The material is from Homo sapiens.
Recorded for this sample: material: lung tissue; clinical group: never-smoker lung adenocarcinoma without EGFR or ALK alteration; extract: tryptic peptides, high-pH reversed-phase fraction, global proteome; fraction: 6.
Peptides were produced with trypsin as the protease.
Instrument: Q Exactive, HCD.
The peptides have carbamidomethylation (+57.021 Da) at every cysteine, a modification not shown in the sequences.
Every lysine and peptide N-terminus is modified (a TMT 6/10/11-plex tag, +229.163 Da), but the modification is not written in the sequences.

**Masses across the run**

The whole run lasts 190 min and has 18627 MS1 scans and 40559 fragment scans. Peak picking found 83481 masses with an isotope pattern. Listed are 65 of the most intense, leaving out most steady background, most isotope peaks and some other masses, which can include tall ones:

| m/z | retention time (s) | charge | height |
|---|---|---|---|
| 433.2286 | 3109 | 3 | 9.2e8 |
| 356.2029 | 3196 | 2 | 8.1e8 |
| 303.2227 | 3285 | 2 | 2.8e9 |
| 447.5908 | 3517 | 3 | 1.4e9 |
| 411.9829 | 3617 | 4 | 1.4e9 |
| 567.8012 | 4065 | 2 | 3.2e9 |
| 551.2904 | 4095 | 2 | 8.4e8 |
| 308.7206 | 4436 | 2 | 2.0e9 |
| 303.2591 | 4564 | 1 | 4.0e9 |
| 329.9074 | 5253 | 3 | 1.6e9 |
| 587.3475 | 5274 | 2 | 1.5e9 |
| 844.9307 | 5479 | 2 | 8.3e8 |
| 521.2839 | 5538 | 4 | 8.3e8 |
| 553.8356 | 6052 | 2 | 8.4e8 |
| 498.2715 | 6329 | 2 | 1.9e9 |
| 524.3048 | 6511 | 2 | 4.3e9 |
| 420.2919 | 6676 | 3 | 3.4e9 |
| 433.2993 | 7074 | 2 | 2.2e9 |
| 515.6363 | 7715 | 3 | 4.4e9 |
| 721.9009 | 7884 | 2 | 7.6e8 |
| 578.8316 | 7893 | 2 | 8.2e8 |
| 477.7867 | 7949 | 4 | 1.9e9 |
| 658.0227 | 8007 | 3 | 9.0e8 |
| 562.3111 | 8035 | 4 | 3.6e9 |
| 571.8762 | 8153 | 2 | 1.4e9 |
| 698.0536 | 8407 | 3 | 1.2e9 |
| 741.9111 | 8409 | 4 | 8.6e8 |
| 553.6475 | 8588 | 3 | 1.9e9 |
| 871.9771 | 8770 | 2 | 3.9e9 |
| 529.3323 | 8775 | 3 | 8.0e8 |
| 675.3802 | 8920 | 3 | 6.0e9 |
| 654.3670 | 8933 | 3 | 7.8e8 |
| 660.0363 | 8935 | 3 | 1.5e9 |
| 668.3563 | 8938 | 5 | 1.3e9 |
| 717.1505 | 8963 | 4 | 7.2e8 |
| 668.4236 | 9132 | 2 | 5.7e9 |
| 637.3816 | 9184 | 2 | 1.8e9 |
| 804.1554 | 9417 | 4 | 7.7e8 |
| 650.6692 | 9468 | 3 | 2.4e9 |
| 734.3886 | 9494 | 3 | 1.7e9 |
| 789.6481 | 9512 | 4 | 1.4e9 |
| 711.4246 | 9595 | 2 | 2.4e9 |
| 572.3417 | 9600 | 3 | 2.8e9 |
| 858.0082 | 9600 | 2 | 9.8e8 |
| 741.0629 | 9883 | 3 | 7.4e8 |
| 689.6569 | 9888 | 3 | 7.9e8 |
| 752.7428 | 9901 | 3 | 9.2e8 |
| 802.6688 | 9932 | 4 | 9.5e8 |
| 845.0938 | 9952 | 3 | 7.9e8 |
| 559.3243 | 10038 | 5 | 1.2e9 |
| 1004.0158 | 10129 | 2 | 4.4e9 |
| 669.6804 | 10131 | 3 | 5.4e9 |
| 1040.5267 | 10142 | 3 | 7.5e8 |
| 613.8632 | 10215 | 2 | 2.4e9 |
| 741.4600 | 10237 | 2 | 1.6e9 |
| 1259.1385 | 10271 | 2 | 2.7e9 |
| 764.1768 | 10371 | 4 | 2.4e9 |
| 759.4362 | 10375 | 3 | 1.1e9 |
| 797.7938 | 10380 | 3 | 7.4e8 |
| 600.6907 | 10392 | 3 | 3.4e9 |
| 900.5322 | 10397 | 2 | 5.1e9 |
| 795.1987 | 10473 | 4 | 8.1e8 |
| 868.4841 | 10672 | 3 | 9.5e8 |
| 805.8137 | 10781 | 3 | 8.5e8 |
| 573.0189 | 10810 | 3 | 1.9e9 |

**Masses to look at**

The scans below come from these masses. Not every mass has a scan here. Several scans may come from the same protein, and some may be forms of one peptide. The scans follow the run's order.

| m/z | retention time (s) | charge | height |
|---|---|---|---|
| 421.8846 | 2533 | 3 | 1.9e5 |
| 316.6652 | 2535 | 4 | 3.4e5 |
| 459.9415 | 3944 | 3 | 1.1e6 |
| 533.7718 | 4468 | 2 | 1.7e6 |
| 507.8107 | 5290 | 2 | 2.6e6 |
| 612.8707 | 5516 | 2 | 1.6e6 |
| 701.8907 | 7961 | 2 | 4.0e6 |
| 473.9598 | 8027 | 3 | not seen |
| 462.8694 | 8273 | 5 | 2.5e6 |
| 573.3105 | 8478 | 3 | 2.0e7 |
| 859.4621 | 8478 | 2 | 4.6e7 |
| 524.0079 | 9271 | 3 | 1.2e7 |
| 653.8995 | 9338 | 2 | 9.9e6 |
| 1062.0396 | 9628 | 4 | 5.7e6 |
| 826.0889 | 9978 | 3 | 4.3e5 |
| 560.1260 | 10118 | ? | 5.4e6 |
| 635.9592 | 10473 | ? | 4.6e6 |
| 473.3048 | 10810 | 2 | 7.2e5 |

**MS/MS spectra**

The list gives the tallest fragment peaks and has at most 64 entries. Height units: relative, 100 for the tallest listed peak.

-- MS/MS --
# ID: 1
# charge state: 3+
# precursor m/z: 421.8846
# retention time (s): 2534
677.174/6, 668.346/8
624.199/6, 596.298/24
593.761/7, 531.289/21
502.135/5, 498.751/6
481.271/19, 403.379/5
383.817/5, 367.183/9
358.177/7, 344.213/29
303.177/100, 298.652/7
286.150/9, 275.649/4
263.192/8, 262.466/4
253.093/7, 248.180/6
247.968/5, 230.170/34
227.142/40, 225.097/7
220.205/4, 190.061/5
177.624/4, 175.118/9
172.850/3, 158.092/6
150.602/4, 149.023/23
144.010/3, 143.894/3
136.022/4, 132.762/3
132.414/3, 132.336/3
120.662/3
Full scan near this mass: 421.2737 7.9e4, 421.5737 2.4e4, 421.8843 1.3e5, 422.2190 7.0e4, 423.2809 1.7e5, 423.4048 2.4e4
Fragment ions: y1 +R (175.118) | y2 +Q (303.177) | y4 +LD (531.289) | y5 +H (668.346) | b1 +N (344.213) | b2 +H (481.271) | b3 +D (596.298) | b3(2+) (298.652) | b4(2+) +H (367.183) | y1-NH3 (158.092) | y2-NH3 (286.150) | b4-H2O(2+) (358.177) | internal HD-CO (225.097) | internal HD (253.093) | cleaved tag (230.170)
Top hit: NHDHLDQR
Est. probability: 0.99
Other possibilities: none

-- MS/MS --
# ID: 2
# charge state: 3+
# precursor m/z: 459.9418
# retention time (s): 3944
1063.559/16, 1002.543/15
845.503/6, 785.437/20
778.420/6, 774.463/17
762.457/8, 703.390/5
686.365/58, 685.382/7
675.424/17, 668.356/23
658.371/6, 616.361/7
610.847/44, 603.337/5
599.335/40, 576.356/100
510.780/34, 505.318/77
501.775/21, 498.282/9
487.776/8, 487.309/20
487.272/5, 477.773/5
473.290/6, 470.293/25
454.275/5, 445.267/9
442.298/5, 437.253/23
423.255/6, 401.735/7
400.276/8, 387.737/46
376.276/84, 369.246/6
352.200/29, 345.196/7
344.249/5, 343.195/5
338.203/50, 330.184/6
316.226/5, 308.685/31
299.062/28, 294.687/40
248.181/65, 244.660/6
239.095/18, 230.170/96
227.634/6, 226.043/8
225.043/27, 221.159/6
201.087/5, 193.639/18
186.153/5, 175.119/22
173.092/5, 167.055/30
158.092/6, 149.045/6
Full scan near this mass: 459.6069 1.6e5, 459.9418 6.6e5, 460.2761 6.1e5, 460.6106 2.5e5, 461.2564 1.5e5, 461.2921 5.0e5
Fragment ions: y1 +K (376.276) | y2 +E (505.318) | y3 +A (576.356) | y4 +V (675.424) | y5 +S (762.457) | b1(2+) +R (193.639) | b3 +TE (616.361) | b3(2+) (308.685) | b4 +S (703.390) | b4(2+) (352.200) | b5(2+) +V (401.735) | b6(2+) +A (437.253) | b7 +E (1002.543) | b7(2+) (501.775) | y2-H2O (487.309) | y7-H2O(2+) (487.776) | b2-NH3 (470.293) | b3-NH3 (599.335) | b4-H2O (685.382) | b4-NH3 (686.365) | b4-H2O(2+) (343.195) | b5-NH3 (785.437) | internal AE-CO (173.092) | internal AE (201.087) | cleaved tag (230.170)
Top hit: RTESVAEK
Est. probability: 0.99
Other possibilities: none

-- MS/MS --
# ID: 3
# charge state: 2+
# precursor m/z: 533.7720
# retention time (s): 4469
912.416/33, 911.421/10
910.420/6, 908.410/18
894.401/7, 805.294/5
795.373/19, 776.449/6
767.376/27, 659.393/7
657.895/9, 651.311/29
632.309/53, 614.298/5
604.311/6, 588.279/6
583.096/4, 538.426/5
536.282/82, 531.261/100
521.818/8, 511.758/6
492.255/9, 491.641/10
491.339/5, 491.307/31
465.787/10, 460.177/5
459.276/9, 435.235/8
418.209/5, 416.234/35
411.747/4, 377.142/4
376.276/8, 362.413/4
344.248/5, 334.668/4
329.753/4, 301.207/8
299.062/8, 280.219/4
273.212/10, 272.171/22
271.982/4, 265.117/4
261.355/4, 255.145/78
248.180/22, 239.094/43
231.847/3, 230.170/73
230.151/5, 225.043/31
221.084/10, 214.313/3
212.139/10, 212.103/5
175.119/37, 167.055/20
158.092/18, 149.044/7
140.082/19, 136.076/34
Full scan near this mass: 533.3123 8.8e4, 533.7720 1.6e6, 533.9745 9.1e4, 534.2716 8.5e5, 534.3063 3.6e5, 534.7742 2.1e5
Fragment ions: y1 +R (175.119) | y2 +P (272.171) | y3 +Y (435.235) | y4 +T (536.282) | y5 +D (651.311) | b1 +A (301.207) | b2 +D (416.234) | b3 +D (531.261) | b4 +T (632.309) | b5 +Y (795.373) | y1-NH3 (158.092) | y2-NH3 (255.145) | y3-NH3 (418.209) | b4-H2O (614.298) | a1 (273.212) | a4 (604.311) | a5 (767.376) | internal TY (265.117) | imm. Y (136.076) | cleaved tag (230.170)
Top hit: ADDTYPR
Est. probability: 0.99
Other possibilities: none

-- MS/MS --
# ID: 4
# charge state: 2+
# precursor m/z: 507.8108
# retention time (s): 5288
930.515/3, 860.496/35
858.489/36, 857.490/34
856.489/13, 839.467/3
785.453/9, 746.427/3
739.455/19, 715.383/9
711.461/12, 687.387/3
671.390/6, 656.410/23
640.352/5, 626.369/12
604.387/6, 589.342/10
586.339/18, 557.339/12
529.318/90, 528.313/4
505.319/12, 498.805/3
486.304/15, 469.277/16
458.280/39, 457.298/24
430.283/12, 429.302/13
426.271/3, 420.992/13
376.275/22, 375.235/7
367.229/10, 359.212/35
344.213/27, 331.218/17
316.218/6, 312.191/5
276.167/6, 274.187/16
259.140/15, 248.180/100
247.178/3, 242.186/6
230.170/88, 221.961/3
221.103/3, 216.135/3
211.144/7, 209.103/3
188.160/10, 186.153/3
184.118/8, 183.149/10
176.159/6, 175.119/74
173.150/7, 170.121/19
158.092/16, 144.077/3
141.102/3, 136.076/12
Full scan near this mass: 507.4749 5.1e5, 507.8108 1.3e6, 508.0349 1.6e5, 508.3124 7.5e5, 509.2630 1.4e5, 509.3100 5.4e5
Fragment ions: y1 +R (175.119) | y2 +T (276.167) | y4 +PI (486.304) | y5 +A (557.339) | y6 +V (656.410) | b1 +E (359.212) | b2 +V (458.280) | b3 +A (529.318) | b4 +P (626.369) | b5 +I (739.455) | y1-NH3 (158.092) | y2-NH3 (259.140) | y4-NH3 (469.277) | a1 (331.218) | a2 (430.283) | a5 (711.461) | precursor-H2O(2+) (498.805) | internal PIT (312.191) | cleaved tag (230.170)
Top hit: EVAPITR
Est. probability: 0.99
Other possibilities: none

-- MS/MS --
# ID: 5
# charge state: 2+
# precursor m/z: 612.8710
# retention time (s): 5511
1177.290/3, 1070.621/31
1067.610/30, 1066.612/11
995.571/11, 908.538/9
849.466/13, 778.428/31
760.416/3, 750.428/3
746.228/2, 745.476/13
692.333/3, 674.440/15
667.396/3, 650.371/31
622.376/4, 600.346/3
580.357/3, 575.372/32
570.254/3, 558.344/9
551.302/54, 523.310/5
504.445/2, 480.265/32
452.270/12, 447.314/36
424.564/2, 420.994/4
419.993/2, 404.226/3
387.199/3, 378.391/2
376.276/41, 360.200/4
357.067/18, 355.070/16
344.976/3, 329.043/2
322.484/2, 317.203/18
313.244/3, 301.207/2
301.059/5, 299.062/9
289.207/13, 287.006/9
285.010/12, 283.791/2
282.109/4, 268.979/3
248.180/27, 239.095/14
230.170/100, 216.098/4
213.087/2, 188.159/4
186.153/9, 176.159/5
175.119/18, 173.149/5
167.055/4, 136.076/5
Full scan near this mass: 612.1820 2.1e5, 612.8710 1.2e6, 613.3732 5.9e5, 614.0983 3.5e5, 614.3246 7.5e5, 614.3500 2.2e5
Fragment ions: y1 +K (376.276) | y2 +A (447.314) | y3 +Q (575.372) | y4 +V (674.440) | y5 +A (745.476) | y6 +Y (908.538) | b1 +S (317.203) | b2 +Y (480.265) | b3 +A (551.302) | b4 +V (650.371) | b5 +Q (778.428) | b6 +A (849.466) | y3-NH3 (558.344) | b5-H2O (760.416) | a1 (289.207) | a2 (452.270) | a3 (523.310) | a4 (622.376) | imm. Y (136.076) | cleaved tag (230.170)
Top hit: SYAVQAK
Est. probability: 0.99
Other possibilities: none

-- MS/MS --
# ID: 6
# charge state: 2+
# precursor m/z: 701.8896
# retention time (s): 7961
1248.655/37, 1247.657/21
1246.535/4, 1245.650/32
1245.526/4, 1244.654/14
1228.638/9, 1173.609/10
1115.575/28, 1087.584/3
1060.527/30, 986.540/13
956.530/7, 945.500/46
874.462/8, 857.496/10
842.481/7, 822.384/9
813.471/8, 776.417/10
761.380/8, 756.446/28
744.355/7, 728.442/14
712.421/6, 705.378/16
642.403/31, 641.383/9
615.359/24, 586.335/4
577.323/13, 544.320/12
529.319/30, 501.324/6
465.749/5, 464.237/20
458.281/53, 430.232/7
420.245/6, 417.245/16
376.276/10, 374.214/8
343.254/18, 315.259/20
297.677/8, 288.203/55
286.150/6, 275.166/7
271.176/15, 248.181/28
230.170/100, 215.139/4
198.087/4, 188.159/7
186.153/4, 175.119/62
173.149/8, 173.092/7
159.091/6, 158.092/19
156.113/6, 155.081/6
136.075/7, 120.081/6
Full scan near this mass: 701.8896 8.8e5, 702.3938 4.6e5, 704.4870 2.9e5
Fragment ions: y1 +R (175.119) | y2 +L (288.203) | y3 +E (417.245) | y6 +NTE (761.380) | y7 +L (874.462) | y8 +A (945.500) | y9 +D (1060.527) | b1 +I (343.254) | b2 +D (458.281) | b3 +A (529.319) | b4 +L (642.403) | b5 +N (756.446) | b6 +T (857.496) | b7 +E (986.540) | b8 +E (1115.575) | y1-NH3 (158.092) | y2-NH3 (271.176) | y6-NH3 (744.355) | a1 (315.259) | a3 (501.324) | a8 (1087.584) | cleaved tag (230.170)
Top hit: IDALNTEELR
Est. probability: 0.99
Other possibilities: none

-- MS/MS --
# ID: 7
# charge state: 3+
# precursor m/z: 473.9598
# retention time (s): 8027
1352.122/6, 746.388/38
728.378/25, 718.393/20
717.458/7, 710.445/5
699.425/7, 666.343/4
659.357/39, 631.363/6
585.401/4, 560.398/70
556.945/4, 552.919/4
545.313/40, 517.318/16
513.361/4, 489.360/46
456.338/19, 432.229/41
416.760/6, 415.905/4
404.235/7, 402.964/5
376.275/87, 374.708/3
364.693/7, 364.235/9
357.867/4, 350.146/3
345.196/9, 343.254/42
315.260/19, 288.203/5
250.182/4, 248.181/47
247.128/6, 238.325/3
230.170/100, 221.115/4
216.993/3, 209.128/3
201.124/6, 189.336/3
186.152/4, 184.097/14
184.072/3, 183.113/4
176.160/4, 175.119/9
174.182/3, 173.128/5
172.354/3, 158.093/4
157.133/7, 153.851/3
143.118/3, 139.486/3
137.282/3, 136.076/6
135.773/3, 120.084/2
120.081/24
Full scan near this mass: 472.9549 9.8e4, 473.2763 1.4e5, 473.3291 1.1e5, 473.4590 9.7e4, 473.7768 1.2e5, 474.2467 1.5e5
Fragment ions: y1 +K (376.275) | y2 +L (489.360) | y3 +A (560.398) | b1 +D (345.196) | b2 +S (432.229) | b3 +L (545.313) | b4 +N (659.357) | b5 +S (746.388) | b5-H2O (728.378) | a2 (404.235) | a3 (517.318) | a4 (631.363) | a5 (718.393) | internal SL-CO (173.128) | internal SL-H2O (183.113) | internal SL (201.124) | cleaved tag (230.170)
Top hit: DSLNSIALK with an M+1 precursor
Est. probability: 0.99
Other possibilities: none

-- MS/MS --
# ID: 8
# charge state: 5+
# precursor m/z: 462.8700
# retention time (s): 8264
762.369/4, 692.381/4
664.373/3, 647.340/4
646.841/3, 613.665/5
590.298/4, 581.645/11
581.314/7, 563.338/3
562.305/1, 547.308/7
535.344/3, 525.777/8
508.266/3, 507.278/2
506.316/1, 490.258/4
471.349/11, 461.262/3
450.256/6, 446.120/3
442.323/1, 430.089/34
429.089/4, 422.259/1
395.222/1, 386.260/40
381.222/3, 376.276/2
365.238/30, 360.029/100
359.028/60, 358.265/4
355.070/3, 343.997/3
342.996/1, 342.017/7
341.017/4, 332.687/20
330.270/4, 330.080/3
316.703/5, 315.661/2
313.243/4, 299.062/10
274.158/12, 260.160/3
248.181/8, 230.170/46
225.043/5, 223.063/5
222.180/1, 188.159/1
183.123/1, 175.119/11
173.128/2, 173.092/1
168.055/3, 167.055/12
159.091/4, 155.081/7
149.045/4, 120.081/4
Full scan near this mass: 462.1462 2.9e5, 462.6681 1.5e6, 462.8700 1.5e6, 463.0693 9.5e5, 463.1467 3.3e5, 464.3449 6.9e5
Fragment ions: y1 +R (175.119) | y4 +WFR (664.373) | y4(2+) (332.687) | y7(2+) +TVD (490.258) | y8(2+) +A (525.777) | y9(2+) +E (590.298) | y10(2+) +L (646.841) | y3-NH3 (461.262) | y4-NH3 (647.340) | y5-NH3 (762.369) | imm. F (120.081) | imm. W (159.091) | cleaved tag (230.170)
Top hit: LKPGYLEATVDWFRR with an M+1 precursor
Est. probability: 0.90
Other possibilities: none

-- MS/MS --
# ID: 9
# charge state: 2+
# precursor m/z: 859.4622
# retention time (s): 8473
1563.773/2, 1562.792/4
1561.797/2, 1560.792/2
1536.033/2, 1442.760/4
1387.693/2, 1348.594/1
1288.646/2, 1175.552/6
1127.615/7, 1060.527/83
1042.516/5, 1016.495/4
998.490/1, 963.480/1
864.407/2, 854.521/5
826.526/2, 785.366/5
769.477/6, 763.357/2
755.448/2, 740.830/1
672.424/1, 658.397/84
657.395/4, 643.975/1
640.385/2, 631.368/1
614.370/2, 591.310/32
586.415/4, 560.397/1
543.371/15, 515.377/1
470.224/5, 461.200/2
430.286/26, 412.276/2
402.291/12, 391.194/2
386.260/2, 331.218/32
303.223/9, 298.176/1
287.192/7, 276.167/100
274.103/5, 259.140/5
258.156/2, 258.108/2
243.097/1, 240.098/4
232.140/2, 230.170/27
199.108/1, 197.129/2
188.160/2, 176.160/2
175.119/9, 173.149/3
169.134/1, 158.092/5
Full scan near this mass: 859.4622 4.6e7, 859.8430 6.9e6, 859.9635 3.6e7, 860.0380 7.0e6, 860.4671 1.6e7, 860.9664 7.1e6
Fragment ions: y1 +R (175.119) | y2 +T (276.167) | y3 +D (391.194) | y5 +LS (591.310) | y7 +GD (763.357) | y8 +T (864.407) | y9 +V (963.480) | y10 +P (1060.527) | y11 +D (1175.552) | y12 +L (1288.646) | b1 +T (331.218) | b2 +V (430.286) | b3 +L (543.371) | b4 +D (658.397) | b5 +P (755.448) | b6 +V (854.521) | b9 +TGD (1127.615) | b12 +LSD (1442.760) | y1-NH3 (158.092) | y2-H2O (258.156) | y2-NH3 (259.140) | y4-NH3 (461.200) | y10-H2O (1042.516) | b2-H2O (412.276) | b4-H2O (640.385) | a1 (303.223) | a2 (402.291) | a3 (515.377) | a6 (826.526) | internal PV-CO (169.134) | internal PV (197.129) | internal TGD (274.103) | internal PVT (298.176) | internal PVTGD (470.224) | cleaved tag (230.170)
Top hit: TVLDPVTGDLSDTR
Est. probability: 0.99
Other possibilities: none

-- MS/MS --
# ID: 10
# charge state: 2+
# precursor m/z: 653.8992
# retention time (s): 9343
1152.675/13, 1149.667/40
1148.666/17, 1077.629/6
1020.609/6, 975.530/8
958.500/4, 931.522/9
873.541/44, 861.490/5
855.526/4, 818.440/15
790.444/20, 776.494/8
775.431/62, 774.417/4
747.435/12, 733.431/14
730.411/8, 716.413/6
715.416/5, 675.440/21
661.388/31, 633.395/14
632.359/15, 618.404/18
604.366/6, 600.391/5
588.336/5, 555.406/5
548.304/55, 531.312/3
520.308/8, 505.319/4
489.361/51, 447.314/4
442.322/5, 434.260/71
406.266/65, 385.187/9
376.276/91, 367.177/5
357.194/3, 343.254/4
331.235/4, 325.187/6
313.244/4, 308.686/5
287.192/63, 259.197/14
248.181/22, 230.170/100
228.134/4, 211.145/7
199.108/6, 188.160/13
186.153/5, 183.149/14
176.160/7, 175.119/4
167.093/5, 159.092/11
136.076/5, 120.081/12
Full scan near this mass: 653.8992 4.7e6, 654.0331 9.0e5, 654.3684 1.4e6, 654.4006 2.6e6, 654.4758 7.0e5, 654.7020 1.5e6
Fragment ions: y1 +K (376.276) | y2 +L (489.361) | y3 +W (675.440) | y4 +T (776.494) | y5 +P (873.541) | y6 +F (1020.609) | b1 +G (287.192) | b2 +F (434.260) | b3 +P (531.312) | b4 +T (632.359) | b5 +W (818.440) | b6 +L (931.522) | y5-H2O (855.526) | a1 (259.197) | a2 (406.266) | a4 (604.366) | a5 (790.444) | internal PT (199.108) | internal PTW-H2O (367.177) | internal PTW (385.187) | imm. F (120.081) | imm. W (159.092) | cleaved tag (230.170)
Top hit: GFPTWLK
Est. probability: 0.99
Other possibilities: none
Another precursor seems to contribute: GFNLNPLNQDELK/3 at m/z 654.03, with b3 (548.304) | y3 (618.404) | b4 (661.388) | y4 (733.431) | b5 (775.431) | y5 (861.490) | y6 (975.530)

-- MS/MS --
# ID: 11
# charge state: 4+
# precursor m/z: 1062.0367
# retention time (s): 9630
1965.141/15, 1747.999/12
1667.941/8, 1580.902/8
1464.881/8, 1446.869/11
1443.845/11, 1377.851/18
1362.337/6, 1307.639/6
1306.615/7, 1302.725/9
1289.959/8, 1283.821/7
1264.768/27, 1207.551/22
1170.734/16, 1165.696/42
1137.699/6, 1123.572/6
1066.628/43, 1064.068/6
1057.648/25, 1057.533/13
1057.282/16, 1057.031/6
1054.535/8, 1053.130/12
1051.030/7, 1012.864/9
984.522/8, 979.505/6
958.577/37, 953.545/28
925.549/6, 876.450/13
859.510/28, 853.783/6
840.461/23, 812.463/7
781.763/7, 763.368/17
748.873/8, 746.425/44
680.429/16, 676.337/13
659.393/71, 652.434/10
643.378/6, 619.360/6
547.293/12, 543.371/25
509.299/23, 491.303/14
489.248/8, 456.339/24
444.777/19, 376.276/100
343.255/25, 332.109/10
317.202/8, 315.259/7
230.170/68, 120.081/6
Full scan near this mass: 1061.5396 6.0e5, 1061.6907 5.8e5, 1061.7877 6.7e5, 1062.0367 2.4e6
Fragment ions: y1 +K (376.276) | y2 +D (491.303) | y3 +Q (619.360) | y5(2+) +LR (444.777) | y6(2+) +E (509.299) | y18(3+) (781.763) | y20(3+) +SE (853.783) | y23(3+) +FTE (979.505) | b1 +S (317.202) | b3 +TE (547.293) | b4 +E (676.337) | b5 +S (763.368) | b6 +L (876.450) | b9 +SED (1207.551) | b10 +V (1306.615) | precursor-NH3(4+) (1057.031) | internal SED (332.109) | imm. F (120.081) | cleaved tag (230.170) | precursor-NH3(4+)+i (1057.282) | precursor-NH3(4+)+2i (1057.533)
Top hit: STEESLSEDVFTESELSPIREELVSSDELRQDK with an M+3 precursor
Est. probability: 0.90
Other possibilities: none

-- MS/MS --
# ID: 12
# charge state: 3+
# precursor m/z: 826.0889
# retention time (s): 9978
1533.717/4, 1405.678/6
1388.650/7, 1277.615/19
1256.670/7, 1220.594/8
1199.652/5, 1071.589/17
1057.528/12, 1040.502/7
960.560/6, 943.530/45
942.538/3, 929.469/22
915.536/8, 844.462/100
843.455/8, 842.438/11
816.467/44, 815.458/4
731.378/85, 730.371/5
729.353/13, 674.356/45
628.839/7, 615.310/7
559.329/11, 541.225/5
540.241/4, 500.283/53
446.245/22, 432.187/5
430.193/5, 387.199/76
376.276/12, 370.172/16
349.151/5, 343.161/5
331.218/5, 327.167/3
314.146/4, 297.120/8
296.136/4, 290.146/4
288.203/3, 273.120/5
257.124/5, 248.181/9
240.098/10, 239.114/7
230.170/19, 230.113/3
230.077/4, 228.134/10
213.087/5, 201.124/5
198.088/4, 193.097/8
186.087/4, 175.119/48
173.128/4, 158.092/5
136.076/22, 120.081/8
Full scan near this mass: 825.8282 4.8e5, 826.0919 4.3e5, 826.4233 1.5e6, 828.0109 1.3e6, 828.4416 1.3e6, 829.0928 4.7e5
Fragment ions: y1 +R (175.119) | y2 +D (290.146) | y3 +P (387.199) | y4 +I (500.283) | y5 +D (615.310) | y6 +N (729.353) | y7 +L (842.438) | y8 +S (929.469) | y9 +Q (1057.528) | y10 +Y (1220.594) | y11 +G (1277.615) | y12 +Q (1405.678) | y13 +Q (1533.717) | b1 +T (331.218) | b2 +D (446.245) | b3 +L (559.329) | b4 +D (674.356) | b5 +G (731.378) | b6 +L (844.462) | b7 +V (943.530) | b8 +Q (1071.589) | b9 +Q (1199.652) | b10 +G (1256.670) | y1-NH3 (158.092) | y2-NH3 (273.120) | y3-NH3 (370.172) | y9-NH3 (1040.502) | y12-NH3 (1388.650) | a6 (816.467) | a7 (915.536) | internal SL-CO (173.128) | internal QG (186.087) | internal SL (201.124) | internal PD (213.087) | internal VQ (228.134) | internal ND (230.077) | internal QQ (257.124) | internal QQG (314.146) | internal LND (343.161) | internal QGY (349.151) | internal SLND (430.193) | imm. Y (136.076) | cleaved tag (230.170)
Top hit: TDLDGLVQQGYQSLNDIPDR
Est. probability: 0.99
Other possibilities: none

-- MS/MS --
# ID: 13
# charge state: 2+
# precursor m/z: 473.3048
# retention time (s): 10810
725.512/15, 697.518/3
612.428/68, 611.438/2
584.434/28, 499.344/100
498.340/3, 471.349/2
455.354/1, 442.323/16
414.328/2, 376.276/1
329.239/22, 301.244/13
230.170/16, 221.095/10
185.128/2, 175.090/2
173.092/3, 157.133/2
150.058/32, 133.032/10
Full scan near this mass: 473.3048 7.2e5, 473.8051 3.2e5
Fragment ions: y1 +M (150.058) | y2 +A (221.095) | b1 +V (329.239) | b2 +L (442.323) | b3 +G (499.344) | b4 +I (612.428) | b5 +L (725.512) | a1 (301.244) | a2 (414.328) | a3 (471.349) | a4 (584.434) | a5 (697.518) | internal LA-CO (157.133) | internal LA (185.128) | cleaved tag (230.170)
Top hit: VLGILAM
Est. probability: 0.99
Other possibilities: none

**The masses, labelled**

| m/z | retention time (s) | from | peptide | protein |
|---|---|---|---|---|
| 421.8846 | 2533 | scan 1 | NHDHLDQR | PLXNA1 |
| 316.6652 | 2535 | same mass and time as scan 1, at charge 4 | NHDHLDQR | PLXNA1 |
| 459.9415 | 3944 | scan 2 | RTESVAEK | PLXNA1 (or a close relative) |
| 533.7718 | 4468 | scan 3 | ADDTYPR | SF3B3 |
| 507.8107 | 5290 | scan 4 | EVAPITR | PLXNA1 |
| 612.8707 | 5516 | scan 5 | SYAVQAK | EZR (or a close relative) |
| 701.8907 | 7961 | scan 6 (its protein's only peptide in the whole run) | IDALNTEELR | OXR1 (rests on one peptide) |
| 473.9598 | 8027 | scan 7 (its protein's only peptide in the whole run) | DSLNSIALK with an M+1 precursor | OXR1 (rests on one peptide) |
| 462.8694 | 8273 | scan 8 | LKPGYLEATVDWFRR with an M+1 precursor | PPA1 |
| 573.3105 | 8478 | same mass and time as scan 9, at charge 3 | TVLDPVTGDLSDTR | SF3B3 |
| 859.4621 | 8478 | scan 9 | TVLDPVTGDLSDTR | SF3B3 |
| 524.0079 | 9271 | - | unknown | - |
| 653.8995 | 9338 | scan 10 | GFPTWLK | EZR |
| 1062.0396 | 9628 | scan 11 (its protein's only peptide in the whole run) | STEESLSEDVFTESELSPIREELVSSDELRQDK with an M+3 precursor | OXR1 (rests on one peptide) |
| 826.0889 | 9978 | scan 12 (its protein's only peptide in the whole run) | TDLDGLVQQGYQSLNDIPDR | PROM1 (rests on one peptide) |
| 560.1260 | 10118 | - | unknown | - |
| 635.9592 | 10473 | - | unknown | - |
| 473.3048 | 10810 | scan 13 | VLGILAM | PPA1 |

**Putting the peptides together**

- Scans 1, 2 and 4: 3 peptides of Plexin-A1 (PLXNA1, Q9UIW2). These scans cover residues 624-630, 1432-1439 and 1659-1666 of its 1896 residues. 1 of the peptides could also come from a close relative.
- Scans 3 and 9: 2 peptides of Splicing factor 3B subunit 3 (SF3B3, Q15393). These scans cover residues 677-690 and 1025-1031 of its 1217 residues.
- Scans 5 and 10: 2 peptides of Ezrin (EZR, P15311). These scans cover residues 54-60 and 127-133 of its 586 residues. 1 of the peptides could also come from a close relative.
- Scans 6, 7 and 11: 3 peptides of Oxidation resistance protein 1 (OXR1, Q8N573). These scans cover residues 107-115, 330-362 and 664-673 of its 874 residues.
- Scans 8 and 13: 2 peptides of Inorganic pyrophosphatase (PPA1, Q15181). These scans cover residues 140-146 and 178-192 of its 289 residues.